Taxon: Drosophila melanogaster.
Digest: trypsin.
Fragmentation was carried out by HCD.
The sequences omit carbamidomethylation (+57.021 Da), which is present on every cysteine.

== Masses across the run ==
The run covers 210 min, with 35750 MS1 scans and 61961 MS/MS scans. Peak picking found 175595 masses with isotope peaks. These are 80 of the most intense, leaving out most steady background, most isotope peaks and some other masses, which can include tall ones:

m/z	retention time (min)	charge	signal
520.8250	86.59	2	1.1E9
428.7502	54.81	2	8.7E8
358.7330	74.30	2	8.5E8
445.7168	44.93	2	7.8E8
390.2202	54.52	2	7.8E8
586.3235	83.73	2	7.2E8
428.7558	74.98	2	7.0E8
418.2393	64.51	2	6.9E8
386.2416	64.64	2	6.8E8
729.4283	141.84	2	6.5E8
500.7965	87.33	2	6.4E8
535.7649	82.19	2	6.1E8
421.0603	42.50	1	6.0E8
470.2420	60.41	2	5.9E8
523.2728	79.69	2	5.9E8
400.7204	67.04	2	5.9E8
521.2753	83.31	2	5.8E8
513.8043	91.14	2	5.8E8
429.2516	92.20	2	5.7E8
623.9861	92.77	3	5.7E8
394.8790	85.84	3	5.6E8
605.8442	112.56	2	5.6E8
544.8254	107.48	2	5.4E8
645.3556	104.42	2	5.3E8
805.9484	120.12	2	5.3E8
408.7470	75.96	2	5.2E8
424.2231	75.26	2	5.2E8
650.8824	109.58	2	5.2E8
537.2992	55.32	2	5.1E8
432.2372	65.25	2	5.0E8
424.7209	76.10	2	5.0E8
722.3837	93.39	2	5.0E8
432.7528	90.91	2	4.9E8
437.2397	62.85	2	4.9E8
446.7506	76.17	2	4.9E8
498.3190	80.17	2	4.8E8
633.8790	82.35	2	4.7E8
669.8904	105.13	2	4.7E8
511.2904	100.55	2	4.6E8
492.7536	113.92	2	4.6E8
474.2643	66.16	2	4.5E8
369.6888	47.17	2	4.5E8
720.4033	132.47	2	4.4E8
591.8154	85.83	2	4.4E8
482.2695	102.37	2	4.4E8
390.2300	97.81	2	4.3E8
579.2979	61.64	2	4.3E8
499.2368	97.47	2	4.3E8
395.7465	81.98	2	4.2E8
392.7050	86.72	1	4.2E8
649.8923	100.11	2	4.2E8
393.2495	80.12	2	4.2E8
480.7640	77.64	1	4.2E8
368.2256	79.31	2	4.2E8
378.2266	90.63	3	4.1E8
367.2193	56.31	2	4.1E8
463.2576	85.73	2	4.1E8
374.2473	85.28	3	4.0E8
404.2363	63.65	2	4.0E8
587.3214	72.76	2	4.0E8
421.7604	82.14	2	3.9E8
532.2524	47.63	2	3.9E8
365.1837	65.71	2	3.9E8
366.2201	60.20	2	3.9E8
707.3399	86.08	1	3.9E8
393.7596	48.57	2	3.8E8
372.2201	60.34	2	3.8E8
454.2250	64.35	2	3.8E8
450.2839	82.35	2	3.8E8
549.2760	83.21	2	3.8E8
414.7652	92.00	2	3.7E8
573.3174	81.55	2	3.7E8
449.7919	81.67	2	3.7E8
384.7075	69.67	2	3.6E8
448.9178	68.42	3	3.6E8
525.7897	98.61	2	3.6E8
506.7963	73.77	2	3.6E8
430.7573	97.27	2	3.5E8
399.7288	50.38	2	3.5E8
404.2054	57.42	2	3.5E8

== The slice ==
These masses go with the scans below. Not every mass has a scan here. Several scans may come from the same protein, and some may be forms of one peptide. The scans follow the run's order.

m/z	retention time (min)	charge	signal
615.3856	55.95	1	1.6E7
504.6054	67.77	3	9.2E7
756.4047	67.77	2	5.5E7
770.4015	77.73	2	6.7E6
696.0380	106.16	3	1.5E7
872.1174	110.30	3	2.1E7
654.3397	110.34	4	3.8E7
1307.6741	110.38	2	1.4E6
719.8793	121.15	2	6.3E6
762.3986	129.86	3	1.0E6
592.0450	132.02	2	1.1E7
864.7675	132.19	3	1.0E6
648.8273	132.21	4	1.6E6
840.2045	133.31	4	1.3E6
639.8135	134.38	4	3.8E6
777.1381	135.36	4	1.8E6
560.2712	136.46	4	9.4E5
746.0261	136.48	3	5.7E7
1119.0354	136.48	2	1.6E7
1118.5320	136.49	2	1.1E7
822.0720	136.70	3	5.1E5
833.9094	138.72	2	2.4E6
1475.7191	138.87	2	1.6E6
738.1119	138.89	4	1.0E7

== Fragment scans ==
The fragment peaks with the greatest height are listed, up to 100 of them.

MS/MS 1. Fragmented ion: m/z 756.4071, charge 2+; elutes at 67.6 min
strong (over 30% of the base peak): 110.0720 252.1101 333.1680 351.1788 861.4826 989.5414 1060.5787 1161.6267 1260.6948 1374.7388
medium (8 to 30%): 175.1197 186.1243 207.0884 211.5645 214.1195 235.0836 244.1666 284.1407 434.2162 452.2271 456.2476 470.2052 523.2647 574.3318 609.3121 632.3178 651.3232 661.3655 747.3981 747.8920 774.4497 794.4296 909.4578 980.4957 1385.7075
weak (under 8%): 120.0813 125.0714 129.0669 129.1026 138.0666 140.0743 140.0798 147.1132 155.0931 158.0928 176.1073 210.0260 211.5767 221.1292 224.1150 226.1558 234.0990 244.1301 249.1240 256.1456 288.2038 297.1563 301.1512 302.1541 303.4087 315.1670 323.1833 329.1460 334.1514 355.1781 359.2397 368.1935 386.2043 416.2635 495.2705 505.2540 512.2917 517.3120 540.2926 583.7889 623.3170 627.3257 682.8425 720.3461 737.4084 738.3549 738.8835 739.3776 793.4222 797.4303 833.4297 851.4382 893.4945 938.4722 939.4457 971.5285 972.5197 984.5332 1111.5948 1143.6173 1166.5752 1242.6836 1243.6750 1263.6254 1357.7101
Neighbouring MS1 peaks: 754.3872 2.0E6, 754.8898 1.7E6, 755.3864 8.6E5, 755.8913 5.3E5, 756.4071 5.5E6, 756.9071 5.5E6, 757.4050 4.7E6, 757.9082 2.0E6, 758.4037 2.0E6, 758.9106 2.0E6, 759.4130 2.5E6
Annotated peaks:
y1 +R: 175.1197
y2 +L: 288.2038
y3 +A: 359.2397
y4 +G: 416.2635
y5 +T: 517.3120
y6 +G: 574.3318
y7 +S: 661.3655
y8 +I: 774.4497
y9 +S: 861.4826
y10 +Q: 989.5414
y10(2+): 495.2705
y11 +A: 1060.5787
y12 +T: 1161.6267
y13 +V: 1260.6948
y14 +N: 1374.7388
b2 +HN: 252.1101
b3 +V: 351.1788
b4 +T: 452.2271
b5 +A: 523.2647
b6 +Q: 651.3232
b7 +S: 738.3549
b8 +I: 851.4382
b9 +S: 938.4722
y1-NH3: 158.0928
y10-H2O: 971.5285
y10-NH3: 972.5197
y12-H2O: 1143.6173
y13-H2O: 1242.6836
y13-NH3: 1243.6750
y14-NH3: 1357.7101
b2-H2O: 234.0990
b2-NH3: 235.0836
b3-H2O: 333.1680
b3-NH3: 334.1514
b4-H2O: 434.2162
b5-H2O: 505.2540
b7-H2O: 720.3461
b8-H2O: 833.4297
a2: 224.1150
a3: 323.1833
precursor-H2O(2+): 747.3981
precursor-NH3(2+): 747.8920
internal GA: 129.0669
internal NV-CO: 186.1243
internal NV: 214.1195
internal NVT-H2O: 297.1563
internal TAQ: 301.1512
internal NVT: 315.1670
internal NVTA: 386.2043
immonium H: 110.0720
Candidates, best first:
1. HNVTAQSISGTGALR (very strong)
From: Aspartate aminotransferase (Got2-RA, H5V866)

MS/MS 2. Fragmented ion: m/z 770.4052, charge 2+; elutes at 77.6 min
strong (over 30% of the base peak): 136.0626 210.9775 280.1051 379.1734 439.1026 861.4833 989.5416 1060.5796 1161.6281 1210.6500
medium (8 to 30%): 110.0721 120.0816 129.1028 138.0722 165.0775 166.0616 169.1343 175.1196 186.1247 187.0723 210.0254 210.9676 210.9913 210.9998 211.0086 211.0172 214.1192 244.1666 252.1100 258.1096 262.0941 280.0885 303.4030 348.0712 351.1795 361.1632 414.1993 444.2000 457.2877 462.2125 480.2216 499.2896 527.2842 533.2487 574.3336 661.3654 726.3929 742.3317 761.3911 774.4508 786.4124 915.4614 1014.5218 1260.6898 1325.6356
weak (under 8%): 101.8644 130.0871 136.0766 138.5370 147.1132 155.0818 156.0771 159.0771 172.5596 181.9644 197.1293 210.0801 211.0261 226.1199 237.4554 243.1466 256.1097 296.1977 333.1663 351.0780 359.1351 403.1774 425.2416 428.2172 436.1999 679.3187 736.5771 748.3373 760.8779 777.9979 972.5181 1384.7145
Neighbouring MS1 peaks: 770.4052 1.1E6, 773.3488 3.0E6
Against scan 1, this peptide measures about 28.00 Da heavier. Shared peaks include scan 1's y6, y7, y8, y9, y10, y11, y12 and y13. Moved by the same mass: that scan's b2 to 280.1051, b3 to 379.1734, b4 to 480.2216, b6 to 679.3187.
Annotated peaks:
y1 +R: 175.1196
y6: 574.3336
y7 +S: 661.3654
y8 +I: 774.4508
y9 +S: 861.4833
y10 +Q: 989.5416
y11 +A: 1060.5796
y12 +T: 1161.6281
y13 +V: 1260.6898
b1 +(fo)-H: 166.0616
b2 +N: 280.1051
b3 +V: 379.1734
b4 +T: 480.2216
b6 +AQ: 679.3187
y10-NH3: 972.5181
b2-H2O: 262.0941
b3-H2O: 361.1632
b4-H2O: 462.2125
b5-H2O: 533.2487
b7-H2O: 748.3373
a2: 252.1100
a3: 351.1795
precursor-H2O(2+): 761.3911
internal GT: 159.0771
internal NV-CO: 186.1247
internal NV: 214.1192
immonium H: 110.0721
Candidates, best first:
1. (fo)-HNVTAQSISGTGALR (strong)
From: Aspartate aminotransferase (Got2-RA, H5V866)

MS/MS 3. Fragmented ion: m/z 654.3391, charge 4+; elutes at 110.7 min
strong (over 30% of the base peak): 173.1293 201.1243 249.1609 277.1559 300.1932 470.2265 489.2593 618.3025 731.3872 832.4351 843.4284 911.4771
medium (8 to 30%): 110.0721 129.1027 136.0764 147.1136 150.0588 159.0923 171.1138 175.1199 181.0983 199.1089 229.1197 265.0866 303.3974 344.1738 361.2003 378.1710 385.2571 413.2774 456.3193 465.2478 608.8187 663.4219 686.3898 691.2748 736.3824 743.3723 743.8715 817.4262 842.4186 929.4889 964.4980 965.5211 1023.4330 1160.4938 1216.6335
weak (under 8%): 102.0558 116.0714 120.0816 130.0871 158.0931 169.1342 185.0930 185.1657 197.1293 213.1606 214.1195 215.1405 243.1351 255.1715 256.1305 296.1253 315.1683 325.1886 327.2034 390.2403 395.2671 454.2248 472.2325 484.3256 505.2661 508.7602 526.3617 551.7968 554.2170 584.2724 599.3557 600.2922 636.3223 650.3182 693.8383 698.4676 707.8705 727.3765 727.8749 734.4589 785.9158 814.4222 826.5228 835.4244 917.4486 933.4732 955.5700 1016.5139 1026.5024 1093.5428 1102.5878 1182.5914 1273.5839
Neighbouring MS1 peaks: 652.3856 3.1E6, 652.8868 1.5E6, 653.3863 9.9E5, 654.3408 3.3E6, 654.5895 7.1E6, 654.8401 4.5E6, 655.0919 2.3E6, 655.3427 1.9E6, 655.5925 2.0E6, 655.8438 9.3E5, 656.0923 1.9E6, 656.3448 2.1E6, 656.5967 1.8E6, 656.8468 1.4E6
Annotated peaks:
y1 +R: 175.1199
y2 +W: 361.2003
y3 +Q: 489.2593
y4 +E: 618.3025
y5 +L: 731.3872
y6 +T: 832.4351
y7 +P: 929.4889
y7(2+): 465.2478
b2 +SI: 201.1243
b3 +V: 300.1932
b4 +L: 413.2774
b5 +L: 526.3617
b6 +H: 663.4219
b7 +A: 734.4589
b9 +CA: 965.5211
b10 +H: 1102.5878
b10(2+): 551.7968
b11 +N: 1216.6335
b11(2+): 608.8187
b13(2+) +PT: 707.8705
b14(2+) +G: 736.3824
b15(2+) +V: 785.9158
b16(2+) +D: 843.4284
y1-NH3: 158.0931
y2-NH3: 344.1738
y3-NH3: 472.2325
y4-H2O: 600.2922
y6-H2O: 814.4222
y7-H2O: 911.4771
y8-H2O: 1026.5024
y10-H2O: 1182.5914
b4-H2O: 395.2671
b14-H2O(2+): 727.3765
b18-H2O(2+): 933.4732
a2: 173.1293
internal PT-CO: 171.1138
internal PT-H2O: 181.0983
internal IV-CO: 185.1657
internal TL-H2O: 197.1293
internal PT: 199.1089
internal IV: 213.1606
internal TL: 215.1405
internal LE: 243.1351
internal PTG: 256.1305
internal PTGVD: 470.2265
immonium E: 102.0558
immonium H: 110.0721
immonium W: 159.0923
b14-H2O(2+) iso1: 727.8749
Candidates, best first:
1. SIVLLHACAHNPTGVDPTLEQWR (very strong)
From: Aspartate aminotransferase (Got2-RA, H5V866)

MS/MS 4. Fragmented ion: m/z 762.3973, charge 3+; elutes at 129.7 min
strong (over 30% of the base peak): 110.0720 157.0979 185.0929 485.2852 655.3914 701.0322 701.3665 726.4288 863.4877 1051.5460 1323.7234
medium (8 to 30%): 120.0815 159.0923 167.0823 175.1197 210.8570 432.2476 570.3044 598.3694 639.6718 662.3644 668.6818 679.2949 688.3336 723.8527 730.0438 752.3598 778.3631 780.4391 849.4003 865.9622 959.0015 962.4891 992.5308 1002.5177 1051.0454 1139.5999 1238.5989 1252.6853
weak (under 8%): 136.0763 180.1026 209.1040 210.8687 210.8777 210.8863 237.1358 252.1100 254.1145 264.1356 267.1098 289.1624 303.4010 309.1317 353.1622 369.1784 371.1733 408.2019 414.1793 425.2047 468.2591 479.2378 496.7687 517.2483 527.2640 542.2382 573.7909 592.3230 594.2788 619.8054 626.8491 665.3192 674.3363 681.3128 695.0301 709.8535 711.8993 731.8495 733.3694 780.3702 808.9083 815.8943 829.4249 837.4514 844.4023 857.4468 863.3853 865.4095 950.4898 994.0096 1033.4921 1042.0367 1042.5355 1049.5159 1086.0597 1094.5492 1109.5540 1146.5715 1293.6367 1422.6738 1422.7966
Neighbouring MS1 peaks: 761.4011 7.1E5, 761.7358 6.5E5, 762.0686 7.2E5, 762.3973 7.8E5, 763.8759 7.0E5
Annotated peaks:
y1 +R: 175.1197
y2 +N: 289.1624
y4 +PV: 485.2852
y5 +L: 598.3694
y6 +G: 655.3914
y7 +A: 726.4288
y8 +H: 863.4877
y8(2+): 432.2476
y9 +E: 992.5308
y9(2+): 496.7687
y10 +F: 1139.5999
y10(2+): 570.3044
y11 +I: 1252.6853
y11(2+): 626.8491
y12 +A: 1323.7234
y12(2+): 662.3644
y13 +V: 1422.7966
y13(2+): 711.8993
y15(2+) +NH: 837.4514
y16(2+) +G: 865.9622
y17(2+) +W: 959.0015
y18(2+) +S: 1002.5177
y18(3+): 668.6818
y19(2+) +P: 1051.0454
y19(3+): 701.0322
y20(3+) +S: 730.0438
b2 +PS: 185.0929
b4 +PS: 369.1784
b8: 863.3853
b10 +VA: 1033.4921
b10(2+): 517.2483
b11 +I: 1146.5715
b11(2+): 573.7909
b12 +F: 1293.6367
b13 +E: 1422.6738
b14(2+) +H: 780.3702
b15(2+) +A: 815.8943
b16(2+) +G: 844.4023
y4-NH3: 468.2591
y16-NH3(2+): 857.4468
y17-NH3(2+): 950.4898
y18-NH3(2+): 994.0096
y19-H2O(2+): 1042.0367
y19-NH3(2+): 1042.5355
b2-H2O: 167.0823
b3-H2O: 264.1356
a2: 157.0979
internal HA: 209.1040
internal HV: 237.1358
internal NH: 252.1100
internal EH: 267.1098
internal GNH: 309.1317
internal PSW-H2O: 353.1622
internal PSW: 371.1733
internal GNHV: 408.2019
internal FEH: 414.1793
internal IFEH: 527.2640
internal PSWGN: 542.2382
internal PSWGNH: 679.2949
immonium H: 110.0720
immonium F: 120.0815
immonium W: 159.0923
y19(3+) iso1: 701.3665
y19(2+) iso1: 1051.5460
Candidates, best first:
1. PSPSWGNHVAIFEHAGLPVNR (very strong)
From: Aspartate aminotransferase (Got2-RA, H5V866)

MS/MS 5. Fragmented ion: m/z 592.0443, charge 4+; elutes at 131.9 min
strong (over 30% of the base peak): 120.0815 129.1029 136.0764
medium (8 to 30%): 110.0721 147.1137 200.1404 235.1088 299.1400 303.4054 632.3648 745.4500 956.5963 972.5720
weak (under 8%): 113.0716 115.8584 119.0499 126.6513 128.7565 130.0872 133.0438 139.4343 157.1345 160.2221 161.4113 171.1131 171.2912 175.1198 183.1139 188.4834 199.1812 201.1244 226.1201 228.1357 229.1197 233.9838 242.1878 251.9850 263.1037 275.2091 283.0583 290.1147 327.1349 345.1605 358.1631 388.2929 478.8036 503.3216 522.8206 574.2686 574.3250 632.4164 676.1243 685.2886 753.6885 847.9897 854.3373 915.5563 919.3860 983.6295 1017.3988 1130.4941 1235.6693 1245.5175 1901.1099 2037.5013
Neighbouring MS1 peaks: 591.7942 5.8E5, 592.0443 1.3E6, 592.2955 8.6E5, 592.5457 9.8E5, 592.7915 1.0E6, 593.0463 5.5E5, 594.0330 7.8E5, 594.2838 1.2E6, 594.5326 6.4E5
Annotated peaks:
y1 +K: 147.1137
y2 +K: 275.2091
y3 +L: 388.2929
y4 +D: 503.3216
y5 +E: 632.3648
y6 +I: 745.4500
y8 +GL: 915.5563
y9 +G: 972.5720
b2 +YY: 327.1349
b5 +DKD: 685.2886
b8 +TCA: 1017.3988
b9 +L: 1130.4941
b10 +D: 1245.5175
y1-H2O: 129.1029
y1-NH3: 130.0872
a2: 299.1400
internal GL: 171.1131
internal LD-CO: 201.1244
internal GGL: 228.1357
internal LD: 229.1197
internal DF-CO: 235.1088
internal LK: 242.1878
internal DF: 263.1037
internal CAL: 345.1605
internal IED: 358.1631
immonium F: 120.0815
immonium C(cam): 133.0438
immonium Y: 136.0764
Candidates, best first:
1. YYDKDTCALDFGGLIEDLKK picked at isotope +1 (very strong)
From: Aspartate aminotransferase (Got2-RA, H5V866)

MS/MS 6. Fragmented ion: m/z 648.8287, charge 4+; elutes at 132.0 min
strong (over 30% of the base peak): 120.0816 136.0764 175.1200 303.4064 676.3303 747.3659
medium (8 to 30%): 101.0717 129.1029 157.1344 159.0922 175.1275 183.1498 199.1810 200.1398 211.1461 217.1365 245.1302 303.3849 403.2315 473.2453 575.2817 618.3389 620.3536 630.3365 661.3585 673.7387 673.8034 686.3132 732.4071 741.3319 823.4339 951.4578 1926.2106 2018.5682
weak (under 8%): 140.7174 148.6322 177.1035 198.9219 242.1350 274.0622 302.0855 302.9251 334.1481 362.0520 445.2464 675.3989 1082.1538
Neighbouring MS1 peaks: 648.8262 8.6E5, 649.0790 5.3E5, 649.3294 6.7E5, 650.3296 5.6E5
Annotated peaks:
y1 +R: 175.1200
y3 +ID: 403.2315
y5 +GD: 575.2817
y6 +T: 676.3303
y7 +A: 747.3659
y9 +GF: 951.4578
b5: 675.3989
internal PF-CO: 217.1365
internal PF: 245.1302
internal PFID: 473.2453
immonium Q: 101.0717
immonium F: 120.0816
immonium Y: 136.0764
Candidates, best first:
1. KRNLYPFIDMAYQGFATGDIDR picked at isotope +1 (strong)
From: Aspartate aminotransferase (Got2-RA, H5V866)

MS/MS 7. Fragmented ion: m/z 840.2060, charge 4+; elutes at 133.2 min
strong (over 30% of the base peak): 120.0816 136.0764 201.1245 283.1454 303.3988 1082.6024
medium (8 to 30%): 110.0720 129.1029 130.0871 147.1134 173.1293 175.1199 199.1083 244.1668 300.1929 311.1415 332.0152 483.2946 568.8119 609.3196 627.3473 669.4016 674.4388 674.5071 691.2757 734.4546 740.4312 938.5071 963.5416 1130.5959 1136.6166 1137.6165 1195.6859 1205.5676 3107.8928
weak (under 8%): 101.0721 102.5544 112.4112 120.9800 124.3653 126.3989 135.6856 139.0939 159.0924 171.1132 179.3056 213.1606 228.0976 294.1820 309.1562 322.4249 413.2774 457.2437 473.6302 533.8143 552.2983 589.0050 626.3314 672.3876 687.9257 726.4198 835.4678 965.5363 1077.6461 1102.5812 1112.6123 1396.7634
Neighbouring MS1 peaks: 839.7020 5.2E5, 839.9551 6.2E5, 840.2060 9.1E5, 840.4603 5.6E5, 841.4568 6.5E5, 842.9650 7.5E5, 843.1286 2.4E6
Annotated peaks:
y1 +K: 147.1134
y14(2+): 835.4678
b2 +SI: 201.1245
b3 +V: 300.1929
b4 +L: 413.2774
b7 +LHA: 734.4546
b9 +CA: 965.5363
b10 +H: 1102.5812
y1-H2O: 129.1029
y1-NH3: 130.0871
a2: 173.1293
immonium Q: 101.0721
immonium H: 110.0720
immonium W: 159.0924
Candidates, best first:
1. SIVLLHACAHNPTGVDPTLEQWREISALVK picked at isotope +3 (strong)
From: Aspartate aminotransferase (Got2-RA, H5V866)

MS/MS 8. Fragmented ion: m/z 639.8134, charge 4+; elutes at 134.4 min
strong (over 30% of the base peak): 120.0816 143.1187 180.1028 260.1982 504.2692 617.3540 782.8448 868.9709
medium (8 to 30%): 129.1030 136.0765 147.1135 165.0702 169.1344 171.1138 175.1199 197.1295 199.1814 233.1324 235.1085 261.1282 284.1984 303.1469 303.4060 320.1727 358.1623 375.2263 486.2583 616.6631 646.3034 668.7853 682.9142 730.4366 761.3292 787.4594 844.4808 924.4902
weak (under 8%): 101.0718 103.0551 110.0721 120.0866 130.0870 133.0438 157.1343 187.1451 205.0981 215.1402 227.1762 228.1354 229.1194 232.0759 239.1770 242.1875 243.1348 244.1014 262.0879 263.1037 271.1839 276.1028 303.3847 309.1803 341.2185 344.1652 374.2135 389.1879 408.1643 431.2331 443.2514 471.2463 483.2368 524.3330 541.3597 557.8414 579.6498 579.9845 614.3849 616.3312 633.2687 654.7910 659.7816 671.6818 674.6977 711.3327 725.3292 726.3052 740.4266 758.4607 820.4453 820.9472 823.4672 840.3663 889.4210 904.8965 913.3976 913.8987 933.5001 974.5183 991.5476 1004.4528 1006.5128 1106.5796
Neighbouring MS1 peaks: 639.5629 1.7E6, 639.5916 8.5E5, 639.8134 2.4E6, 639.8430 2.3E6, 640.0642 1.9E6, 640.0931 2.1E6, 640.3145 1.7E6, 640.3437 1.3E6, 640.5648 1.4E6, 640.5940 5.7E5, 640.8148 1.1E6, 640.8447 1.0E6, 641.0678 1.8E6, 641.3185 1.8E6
Annotated peaks:
y1 +K: 147.1135
y2 +L: 260.1982
y3 +D: 375.2263
y4 +E: 504.2692
y5 +I: 617.3540
y5(2+): 309.1803
y6 +L: 730.4366
y7 +G: 787.4594
y8 +G: 844.4808
y9 +F: 991.5476
y10 +D: 1106.5796
b2 +YR: 320.1727
b3 +Y: 483.2368
b4 +Y: 646.3034
b5 +D: 761.3292
b6 +K: 889.4210
b7 +D: 1004.4528
b9(2+) +TC: 633.2687
b10(2+) +A: 668.7853
b11(2+) +L: 725.3292
b12(2+) +D: 782.8448
b15(2+) +FGG: 913.3976
y1-H2O: 129.1030
y1-NH3: 130.0870
y2-H2O: 242.1875
y4-H2O: 486.2583
y9-NH3: 974.5183
b2-NH3: 303.1469
b10-H2O(2+): 659.7816
internal GL-CO: 143.1187
internal GL: 171.1138
internal LI-CO: 199.1814
internal FG: 205.0981
internal IE-CO: 215.1402
internal LI: 227.1762
internal GGL: 228.1354
internal LD: 229.1194
internal CA: 232.0759
internal DF-CO: 235.1085
internal IE: 243.1348
internal TC: 262.0879
internal DF: 263.1037
internal GLI: 284.1984
internal GGLI: 341.2185
internal IED: 358.1623
internal LIED: 471.2463
immonium F: 120.0816
immonium C(cam): 133.0438
immonium Y: 136.0765
b15(2+) iso1: 913.8987
Candidates, best first:
1. YRYYDKDTCALDFGGLIEDLK picked at isotope +1 (very strong)
From: Aspartate aminotransferase (Got2-RA, H5V866)

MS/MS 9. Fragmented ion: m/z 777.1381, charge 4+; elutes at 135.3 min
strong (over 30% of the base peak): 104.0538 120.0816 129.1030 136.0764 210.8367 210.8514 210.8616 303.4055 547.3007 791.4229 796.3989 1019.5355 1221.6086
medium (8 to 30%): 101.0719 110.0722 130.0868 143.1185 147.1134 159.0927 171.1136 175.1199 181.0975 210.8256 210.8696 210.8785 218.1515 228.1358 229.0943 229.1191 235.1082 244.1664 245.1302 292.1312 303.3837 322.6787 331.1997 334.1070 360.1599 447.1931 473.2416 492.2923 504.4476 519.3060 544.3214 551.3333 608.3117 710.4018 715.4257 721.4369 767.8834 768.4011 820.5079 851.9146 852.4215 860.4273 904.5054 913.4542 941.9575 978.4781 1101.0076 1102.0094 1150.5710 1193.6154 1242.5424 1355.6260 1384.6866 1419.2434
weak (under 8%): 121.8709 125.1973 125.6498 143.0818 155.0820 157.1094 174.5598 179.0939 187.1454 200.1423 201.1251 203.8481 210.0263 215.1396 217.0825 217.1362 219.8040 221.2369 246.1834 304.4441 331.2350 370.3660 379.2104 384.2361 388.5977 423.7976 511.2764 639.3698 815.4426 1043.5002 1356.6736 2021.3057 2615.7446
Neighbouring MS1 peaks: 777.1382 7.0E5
Annotated peaks:
y1 +R: 175.1199
y5: 544.3214
y7 +RD: 815.4426
y11(2+): 608.3117
y14(2+) +FAT: 767.8834
y15(2+) +G: 796.3989
y16(2+) +Q: 860.4273
y17(2+) +Y: 941.9575
b3 +RNL: 384.2361
b4 +Y: 547.3007
b5(2+) +P: 322.6787
b6 +F: 791.4229
b7 +I: 904.5054
b8 +D: 1019.5355
b9 +M: 1150.5710
b10 +A: 1221.6086
b11 +Y: 1384.6866
y1-H2O: 157.1094
y8-NH3: 913.4542
y16-NH3(2+): 851.9146
a4: 519.3060
a10: 1193.6154
a11: 1356.6736
internal AV-CO: 143.1185
internal AV: 171.1136
internal ID-CO: 201.1251
internal PF-CO: 217.1362
internal NL: 228.1358
internal ID: 229.1191
internal AY: 235.1082
internal PF: 245.1302
internal YQ: 292.1312
internal IDM: 360.1599
internal PFID: 473.2416
immonium Q: 101.0719
immonium M: 104.0538
immonium F: 120.0816
immonium Y: 136.0764
y16-NH3(2+) iso1: 852.4215
Candidates, best first:
1. RNLYPFIDMAYQGFATGDIDRDAQAVR picked at isotope +2 (very strong)
From: Aspartate aminotransferase (Got2-RA, H5V866)

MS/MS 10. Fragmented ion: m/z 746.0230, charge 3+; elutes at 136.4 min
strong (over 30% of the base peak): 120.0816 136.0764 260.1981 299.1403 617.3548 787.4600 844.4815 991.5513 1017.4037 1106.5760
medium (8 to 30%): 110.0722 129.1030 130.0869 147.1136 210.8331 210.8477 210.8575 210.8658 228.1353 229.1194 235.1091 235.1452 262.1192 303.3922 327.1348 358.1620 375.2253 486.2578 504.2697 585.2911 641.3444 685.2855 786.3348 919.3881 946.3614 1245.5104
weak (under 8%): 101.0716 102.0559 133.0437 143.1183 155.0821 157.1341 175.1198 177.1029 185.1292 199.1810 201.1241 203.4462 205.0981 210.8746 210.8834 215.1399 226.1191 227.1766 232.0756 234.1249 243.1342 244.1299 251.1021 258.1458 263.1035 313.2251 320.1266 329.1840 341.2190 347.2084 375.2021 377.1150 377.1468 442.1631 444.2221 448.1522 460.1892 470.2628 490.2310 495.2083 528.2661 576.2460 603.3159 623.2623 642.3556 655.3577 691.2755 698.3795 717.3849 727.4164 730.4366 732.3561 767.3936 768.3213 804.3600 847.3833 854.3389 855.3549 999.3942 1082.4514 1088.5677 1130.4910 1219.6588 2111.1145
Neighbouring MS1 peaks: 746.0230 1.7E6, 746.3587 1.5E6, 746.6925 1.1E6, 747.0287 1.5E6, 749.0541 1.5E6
Annotated peaks:
y1 +K: 147.1136
y2 +L: 260.1981
y3 +D: 375.2253
y4 +E: 504.2697
y5 +I: 617.3548
y6 +L: 730.4366
y7 +G: 787.4600
y8 +G: 844.4815
y9 +F: 991.5513
y10 +D: 1106.5760
y11 +L: 1219.6588
b2 +YY: 327.1348
b3 +D: 442.1631
b5 +KD: 685.2855
b6 +T: 786.3348
b7 +C: 946.3614
b8 +A: 1017.4037
b9 +L: 1130.4910
b10 +D: 1245.5104
b10(2+): 623.2623
y1-H2O: 129.1030
y1-NH3: 130.0869
y4-H2O: 486.2578
y10-H2O: 1088.5677
y14-H2O(2+): 767.3936
b6-H2O: 768.3213
b8-H2O: 999.3942
a2: 299.1403
internal AL-CO: 157.1341
internal FG-CO: 177.1029
internal AL: 185.1292
internal LI-CO: 199.1810
internal LD-CO: 201.1241
internal FG: 205.0981
internal IE-CO: 215.1399
internal LI: 227.1766
internal GGL: 228.1353
internal LD: 229.1194
internal CA: 232.0756
internal DF-CO: 235.1091
internal IE: 243.1342
internal DK: 244.1299
internal FGG: 262.1192
internal DF: 263.1035
internal DFG: 320.1266
internal GGLI: 341.2190
internal IED: 358.1620
internal FGGL: 375.2021
internal DTC: 377.1150
internal DFGG: 377.1468
internal DTCA: 448.1522
internal CALD: 460.1892
immonium E: 102.0559
immonium F: 120.0816
immonium C(cam): 133.0437
immonium Y: 136.0764
Candidates, best first:
1. YYDKDTCALDFGGLIEDLK (very strong)
From: Aspartate aminotransferase (Got2-RA, H5V866)

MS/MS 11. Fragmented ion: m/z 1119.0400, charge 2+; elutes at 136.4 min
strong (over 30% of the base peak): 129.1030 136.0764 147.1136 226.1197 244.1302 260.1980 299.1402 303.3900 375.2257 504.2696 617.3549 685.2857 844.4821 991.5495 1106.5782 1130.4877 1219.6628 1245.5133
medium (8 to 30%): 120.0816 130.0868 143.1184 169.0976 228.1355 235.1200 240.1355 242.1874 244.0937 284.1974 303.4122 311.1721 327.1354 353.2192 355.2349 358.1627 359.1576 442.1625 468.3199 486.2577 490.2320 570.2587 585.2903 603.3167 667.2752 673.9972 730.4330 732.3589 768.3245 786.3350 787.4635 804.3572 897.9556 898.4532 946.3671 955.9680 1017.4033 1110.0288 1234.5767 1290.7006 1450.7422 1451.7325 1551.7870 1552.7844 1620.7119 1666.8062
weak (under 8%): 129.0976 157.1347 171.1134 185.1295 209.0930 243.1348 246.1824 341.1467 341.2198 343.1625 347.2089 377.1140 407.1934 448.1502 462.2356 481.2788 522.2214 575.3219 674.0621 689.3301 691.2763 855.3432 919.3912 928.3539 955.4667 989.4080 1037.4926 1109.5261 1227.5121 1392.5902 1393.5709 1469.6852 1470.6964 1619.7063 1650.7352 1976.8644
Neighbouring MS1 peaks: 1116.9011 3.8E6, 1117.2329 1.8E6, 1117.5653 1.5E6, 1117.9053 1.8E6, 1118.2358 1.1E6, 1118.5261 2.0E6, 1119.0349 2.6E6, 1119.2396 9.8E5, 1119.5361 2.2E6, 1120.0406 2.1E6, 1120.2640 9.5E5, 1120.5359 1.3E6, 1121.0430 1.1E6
Annotated peaks:
y1 +K: 147.1136
y2 +L: 260.1980
y3 +D: 375.2257
y4 +E: 504.2696
y5 +I: 617.3549
y6 +L: 730.4330
y7 +G: 787.4635
y8 +G: 844.4821
y9 +F: 991.5495
y10 +D: 1106.5782
y11 +L: 1219.6628
y12 +A: 1290.7006
y13 +C: 1450.7422
y14 +T: 1551.7870
y15 +D: 1666.8062
y16(2+) +K: 897.9556
y17(2+) +D: 955.4667
b2 +YY: 327.1354
b3 +D: 442.1625
b4 +K: 570.2587
b5 +D: 685.2857
b6 +T: 786.3350
b7 +C: 946.3671
b8 +A: 1017.4033
b9 +L: 1130.4877
b10 +D: 1245.5133
b11 +F: 1392.5902
b14 +GGL: 1619.7063
b17 +IED: 1976.8644
y1-H2O: 129.1030
y1-NH3: 130.0868
y2-H2O: 242.1874
y4-H2O: 486.2577
b5-H2O: 667.2752
b6-H2O: 768.3245
b7-H2O: 928.3539
b10-H2O: 1227.5121
a2: 299.1402
a8: 989.4080
precursor-H2O(2+): 1109.5261
precursor-NH3(2+): 1110.0288
internal GL-CO: 143.1184
internal AL-CO: 157.1347
internal GL: 171.1134
internal AL: 185.1295
internal GGL: 228.1355
internal IE: 243.1348
internal DK: 244.1302
internal GLI: 284.1974
internal GGLI: 341.2198
internal IED: 358.1627
internal DKD: 359.1576
internal DTC: 377.1140
internal YDK: 407.1934
internal DTCA: 448.1502
internal YDKD: 522.2214
immonium F: 120.0816
immonium Y: 136.0764
y16(2+) iso1: 898.4532
y17(2+) iso1: 955.9680
y14 iso1: 1552.7844
b14 iso1: 1620.7119
Candidates, best first:
1. YYDKDTCALDFGGLIEDLK picked at isotope +1 (very strong)
From: Aspartate aminotransferase (Got2-RA, H5V866)

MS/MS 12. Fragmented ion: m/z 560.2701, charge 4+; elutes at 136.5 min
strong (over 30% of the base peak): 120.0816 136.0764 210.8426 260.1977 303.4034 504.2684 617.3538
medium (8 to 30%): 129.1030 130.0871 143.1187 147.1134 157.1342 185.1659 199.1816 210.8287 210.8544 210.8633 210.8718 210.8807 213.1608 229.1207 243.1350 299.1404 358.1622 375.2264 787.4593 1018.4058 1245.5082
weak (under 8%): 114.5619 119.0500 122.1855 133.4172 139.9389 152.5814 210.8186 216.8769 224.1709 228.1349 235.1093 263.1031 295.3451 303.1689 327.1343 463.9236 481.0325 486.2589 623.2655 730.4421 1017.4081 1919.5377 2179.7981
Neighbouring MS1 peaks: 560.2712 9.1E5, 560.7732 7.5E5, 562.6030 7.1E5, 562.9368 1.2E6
Annotated peaks:
y1 +K: 147.1134
y2 +L: 260.1977
y3 +D: 375.2264
y4 +E: 504.2684
y5 +I: 617.3538
y6 +L: 730.4421
y7 +G: 787.4593
b2 +YY: 327.1343
b8: 1017.4081
b10 +LD: 1245.5082
b10(2+): 623.2655
y1-H2O: 129.1030
y1-NH3: 130.0871
y4-H2O: 486.2589
a2: 299.1404
internal GGL: 228.1349
internal LD: 229.1207
internal DF-CO: 235.1093
internal IE: 243.1350
internal DF: 263.1031
internal IED: 358.1622
immonium F: 120.0816
immonium Y: 136.0764
b8 iso1: 1018.4058
Candidates, best first:
1. YYDKDTCALDFGGLIEDLK picked at isotope +2 (very strong)
From: Aspartate aminotransferase (Got2-RA, H5V866)

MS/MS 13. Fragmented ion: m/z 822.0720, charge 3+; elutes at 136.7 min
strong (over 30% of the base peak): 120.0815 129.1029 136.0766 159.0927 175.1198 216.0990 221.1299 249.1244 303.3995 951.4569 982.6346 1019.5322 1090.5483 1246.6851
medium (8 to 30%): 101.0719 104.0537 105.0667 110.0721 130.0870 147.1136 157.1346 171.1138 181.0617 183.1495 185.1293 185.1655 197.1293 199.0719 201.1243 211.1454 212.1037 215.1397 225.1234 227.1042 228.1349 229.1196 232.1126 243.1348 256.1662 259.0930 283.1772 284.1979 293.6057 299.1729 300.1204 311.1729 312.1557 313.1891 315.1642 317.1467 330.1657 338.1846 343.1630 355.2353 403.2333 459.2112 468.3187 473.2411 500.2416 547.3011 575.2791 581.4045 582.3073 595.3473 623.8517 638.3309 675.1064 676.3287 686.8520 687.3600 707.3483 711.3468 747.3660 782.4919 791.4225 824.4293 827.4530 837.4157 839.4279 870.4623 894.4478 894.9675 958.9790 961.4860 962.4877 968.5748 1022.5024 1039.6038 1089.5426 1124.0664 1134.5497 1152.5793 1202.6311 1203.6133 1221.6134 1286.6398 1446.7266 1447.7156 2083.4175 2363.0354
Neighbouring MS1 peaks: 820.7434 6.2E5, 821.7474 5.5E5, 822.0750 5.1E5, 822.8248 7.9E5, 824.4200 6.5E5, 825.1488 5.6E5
Annotated peaks:
y1 +R: 175.1198
y3 +ID: 403.2333
y5 +GD: 575.2791
y6 +T: 676.3287
y7 +A: 747.3660
y9 +GF: 951.4569
b4: 547.3011
b6 +PF: 791.4225
b8 +ID: 1019.5322
b10 +MA: 1221.6134
b10-H2O: 1203.6133
internal PFID: 473.2411
immonium Q: 101.0719
immonium M: 104.0537
immonium F: 120.0815
immonium Y: 136.0766
Candidates, best first:
1. RNLYPFIDMAYQGFATGDIDR picked at isotope +1 (very strong)
From: Aspartate aminotransferase (Got2-RA, H5V866)

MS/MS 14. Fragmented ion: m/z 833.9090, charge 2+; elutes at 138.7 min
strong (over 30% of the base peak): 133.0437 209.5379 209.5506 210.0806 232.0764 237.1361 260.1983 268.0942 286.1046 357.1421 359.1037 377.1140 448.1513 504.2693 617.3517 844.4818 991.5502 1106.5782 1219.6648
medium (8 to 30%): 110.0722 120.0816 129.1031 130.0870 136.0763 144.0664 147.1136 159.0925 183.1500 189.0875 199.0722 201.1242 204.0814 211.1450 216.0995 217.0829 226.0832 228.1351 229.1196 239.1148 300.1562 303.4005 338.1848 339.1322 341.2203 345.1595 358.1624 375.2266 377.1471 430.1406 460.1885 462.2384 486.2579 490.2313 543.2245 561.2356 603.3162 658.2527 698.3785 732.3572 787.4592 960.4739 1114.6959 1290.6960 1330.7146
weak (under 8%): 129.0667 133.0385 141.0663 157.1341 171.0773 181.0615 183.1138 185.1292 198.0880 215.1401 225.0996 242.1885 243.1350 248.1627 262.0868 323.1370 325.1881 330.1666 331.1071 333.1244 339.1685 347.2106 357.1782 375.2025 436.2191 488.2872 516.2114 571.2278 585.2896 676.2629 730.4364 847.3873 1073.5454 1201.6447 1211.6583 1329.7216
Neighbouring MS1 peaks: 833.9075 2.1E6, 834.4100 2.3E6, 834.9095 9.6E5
Compared with scan 10, the neutral mass is about 569.24 Da lighter. Recurring here: scan 10's y4, y5, y6, y7, y8, y9, y10 and y11. Shifted by that mass: scan 10's b7 to 377.1140 (b3 here), b8 to 448.1513 (b4 here), b9 to 561.2356 (b5 here), b10 to 676.2629 (b6 here).
Annotated peaks:
y1 +K: 147.1136
y2 +L: 260.1983
y3 +D: 375.2266
y4 +E: 504.2693
y5 +I: 617.3517
y6 +L: 730.4364
y7 +G: 787.4592
y8 +G: 844.4818
y9 +F: 991.5502
y10 +D: 1106.5782
y11 +L: 1219.6648
y12 +A: 1290.6960
b2 +DT: 217.0829
b3 +C: 377.1140
b4 +A: 448.1513
b5 +L: 561.2356
b6 +D: 676.2629
y1-H2O: 129.1031
y1-NH3: 130.0870
y2-H2O: 242.1885
y4-H2O: 486.2579
y11-H2O: 1201.6447
b2-H2O: 199.0722
b3-H2O: 359.1037
b4-H2O: 430.1406
b5-H2O: 543.2245
b6-H2O: 658.2527
a2: 189.0875
internal AL-CO: 157.1341
internal AL: 185.1292
internal LD-CO: 201.1242
internal CA-CO: 204.0814
internal IE-CO: 215.1401
internal GGL: 228.1351
internal LD: 229.1196
internal CA: 232.0764
internal IE: 243.1350
internal TC: 262.0868
internal ALD: 300.1562
internal TCA: 333.1244
internal GGLI: 341.2203
internal CAL: 345.1595
internal IED: 358.1624
internal FGGL: 375.2025
internal DFGG: 377.1471
internal CALD: 460.1885
immonium F: 120.0816
immonium C(cam): 133.0437
Candidates, best first:
1. DTCALDFGGLIEDLK (very strong)
From: Aspartate aminotransferase (Got2-RA, H5V866)

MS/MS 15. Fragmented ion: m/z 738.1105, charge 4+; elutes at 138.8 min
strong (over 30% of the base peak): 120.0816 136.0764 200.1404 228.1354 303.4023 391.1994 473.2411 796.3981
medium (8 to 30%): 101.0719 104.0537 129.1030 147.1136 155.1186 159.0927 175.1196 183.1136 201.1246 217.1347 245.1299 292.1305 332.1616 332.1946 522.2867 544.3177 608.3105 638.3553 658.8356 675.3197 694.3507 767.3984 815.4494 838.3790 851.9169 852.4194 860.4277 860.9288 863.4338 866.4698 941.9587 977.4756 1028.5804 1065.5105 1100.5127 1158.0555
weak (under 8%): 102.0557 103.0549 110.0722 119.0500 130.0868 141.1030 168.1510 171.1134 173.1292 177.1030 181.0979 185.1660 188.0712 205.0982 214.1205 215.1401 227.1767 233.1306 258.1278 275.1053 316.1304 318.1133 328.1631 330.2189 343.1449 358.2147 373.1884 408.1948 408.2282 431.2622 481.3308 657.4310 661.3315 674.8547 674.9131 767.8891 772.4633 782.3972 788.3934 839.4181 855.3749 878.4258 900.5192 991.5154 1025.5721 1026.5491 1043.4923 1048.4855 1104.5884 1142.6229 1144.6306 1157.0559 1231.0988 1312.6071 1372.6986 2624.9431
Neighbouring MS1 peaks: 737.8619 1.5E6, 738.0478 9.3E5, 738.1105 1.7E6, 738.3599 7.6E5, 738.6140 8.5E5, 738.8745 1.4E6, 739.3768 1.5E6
Annotated peaks:
y1 +R: 175.1196
y5: 544.3177
y7 +RD: 815.4494
y7(2+): 408.2282
y9(2+) +ID: 522.2867
y11(2+) +GD: 608.3105
y12(2+) +T: 658.8356
y13(2+) +A: 694.3507
y14(2+) +F: 767.8891
y15(2+) +G: 796.3981
y16(2+) +Q: 860.4277
y17(2+) +Y: 941.9587
y18(2+) +A: 977.4756
y20(2+) +DM: 1100.5127
y21(2+) +I: 1157.0559
b2 +NL: 228.1354
b3 +Y: 391.1994
b7: 863.4338
b9 +MA: 1065.5105
y16-NH3(2+): 851.9169
b3-H2O: 373.1884
b9-NH3: 1048.4855
a2: 200.1404
internal AV: 171.1134
internal GF-CO: 177.1030
internal GF: 205.0982
internal PF-CO: 217.1347
internal PF: 245.1299
internal YQ: 292.1305
internal DMA: 318.1133
internal PFI: 358.2147
internal YPF: 408.1948
internal PFID: 473.2411
internal PFIDMA: 675.3197
immonium Q: 101.0719
immonium M: 104.0537
immonium F: 120.0816
immonium Y: 136.0764
y16-NH3(2+) iso1: 852.4194
y16(2+) iso1: 860.9288
Candidates, best first:
1. NLYPFIDMAYQGFATGDIDRDAQAVR picked at isotope +2 (very strong)
From: Aspartate aminotransferase (Got2-RA, H5V866)

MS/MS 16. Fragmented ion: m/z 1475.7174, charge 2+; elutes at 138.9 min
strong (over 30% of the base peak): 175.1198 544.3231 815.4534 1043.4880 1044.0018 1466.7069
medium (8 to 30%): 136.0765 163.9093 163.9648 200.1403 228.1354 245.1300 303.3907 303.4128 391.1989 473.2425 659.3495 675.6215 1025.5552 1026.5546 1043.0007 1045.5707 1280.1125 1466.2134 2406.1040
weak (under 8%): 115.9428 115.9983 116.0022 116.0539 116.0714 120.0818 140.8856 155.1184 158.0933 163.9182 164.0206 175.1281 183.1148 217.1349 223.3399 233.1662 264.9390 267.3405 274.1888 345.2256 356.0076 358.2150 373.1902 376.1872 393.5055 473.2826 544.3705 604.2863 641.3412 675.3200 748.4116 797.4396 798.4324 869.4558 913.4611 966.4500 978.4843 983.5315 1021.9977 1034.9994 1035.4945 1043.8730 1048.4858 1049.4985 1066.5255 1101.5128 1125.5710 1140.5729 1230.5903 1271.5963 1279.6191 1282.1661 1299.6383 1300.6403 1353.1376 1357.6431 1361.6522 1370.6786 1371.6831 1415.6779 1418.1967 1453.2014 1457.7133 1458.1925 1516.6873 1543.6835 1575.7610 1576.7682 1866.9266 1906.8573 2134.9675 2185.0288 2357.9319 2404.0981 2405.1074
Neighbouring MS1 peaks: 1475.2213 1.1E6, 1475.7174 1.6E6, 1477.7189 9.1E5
Annotated peaks:
y1 +R: 175.1198
y2 +V: 274.1888
y3 +A: 345.2256
y4 +Q: 473.2826
y5 +A: 544.3231
y6 +D: 659.3495
y7 +R: 815.4534
y19(2+): 1043.0007
y22(2+) +FID: 1230.5903
b2 +NL: 228.1354
b3 +Y: 391.1989
b6 +PFI: 748.4116
b21: 2404.0981
y1-NH3: 158.0933
y6-H2O: 641.3412
y7-H2O: 797.4396
y7-NH3: 798.4324
y8-NH3: 913.4611
y9-H2O: 1025.5552
y10-H2O: 1140.5729
y12-NH3: 1299.6383
y13-NH3: 1370.6786
b3-H2O: 373.1902
b9-NH3: 1048.4858
a2: 200.1403
internal PFI: 358.2150
internal FID: 376.1872
internal PFID: 473.2425
internal PFIDM: 604.2863
internal PFIDMA: 675.3200
immonium F: 120.0818
immonium Y: 136.0765
y9-H2O iso1: 1026.5546
b9-NH3 iso1: 1049.4985
y12-NH3 iso1: 1300.6403
y13-NH3 iso1: 1371.6831
b21 iso1: 2405.1074
b21 iso2: 2406.1040
Candidates, best first:
1. NLYPFIDMAYQGFATGDIDRDAQAVR picked at isotope +3 (strong)
From: Aspartate aminotransferase (Got2-RA, H5V866)

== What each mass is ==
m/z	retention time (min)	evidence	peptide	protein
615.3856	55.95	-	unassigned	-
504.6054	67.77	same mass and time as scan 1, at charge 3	HNVTAQSISGTGALR	Got2-RA
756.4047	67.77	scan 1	HNVTAQSISGTGALR	Got2-RA
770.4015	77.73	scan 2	(fo)-HNVTAQSISGTGALR	Got2-RA
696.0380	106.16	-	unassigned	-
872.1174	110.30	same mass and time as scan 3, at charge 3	SIVLLHACAHNPTGVDPTLEQWR	Got2-RA
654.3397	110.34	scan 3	SIVLLHACAHNPTGVDPTLEQWR	Got2-RA
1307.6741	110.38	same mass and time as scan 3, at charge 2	SIVLLHACAHNPTGVDPTLEQWR	Got2-RA
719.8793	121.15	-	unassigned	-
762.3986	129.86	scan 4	PSPSWGNHVAIFEHAGLPVNR	Got2-RA
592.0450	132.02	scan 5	YYDKDTCALDFGGLIEDLKK picked at isotope +1	Got2-RA
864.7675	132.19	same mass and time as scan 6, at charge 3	KRNLYPFIDMAYQGFATGDIDR picked at isotope +1	Got2-RA
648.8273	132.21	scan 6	KRNLYPFIDMAYQGFATGDIDR picked at isotope +1	Got2-RA
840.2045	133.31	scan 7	SIVLLHACAHNPTGVDPTLEQWREISALVK picked at isotope +3	Got2-RA
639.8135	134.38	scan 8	YRYYDKDTCALDFGGLIEDLK picked at isotope +1	Got2-RA
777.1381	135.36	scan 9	RNLYPFIDMAYQGFATGDIDRDAQAVR picked at isotope +2	Got2-RA
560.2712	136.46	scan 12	YYDKDTCALDFGGLIEDLK picked at isotope +2	Got2-RA
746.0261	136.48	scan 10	YYDKDTCALDFGGLIEDLK	Got2-RA
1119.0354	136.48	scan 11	YYDKDTCALDFGGLIEDLK picked at isotope +1	Got2-RA
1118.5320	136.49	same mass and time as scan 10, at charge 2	YYDKDTCALDFGGLIEDLK	Got2-RA
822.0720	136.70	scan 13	RNLYPFIDMAYQGFATGDIDR picked at isotope +1	Got2-RA
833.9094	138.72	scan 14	DTCALDFGGLIEDLK	Got2-RA
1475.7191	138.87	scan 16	NLYPFIDMAYQGFATGDIDRDAQAVR picked at isotope +3	Got2-RA
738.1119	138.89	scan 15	NLYPFIDMAYQGFATGDIDRDAQAVR picked at isotope +2	Got2-RA

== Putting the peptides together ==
- Scans 1, 2, 3, 4, 5, 6, 7, 8, 9, 10, 11, 12, 13, 14, 15 and 16: 12 peptides of Aspartate aminotransferase (Got2-RA, H5V866). These scans cover residues 127-141, 160-202 and 207-264 of its 432 residues.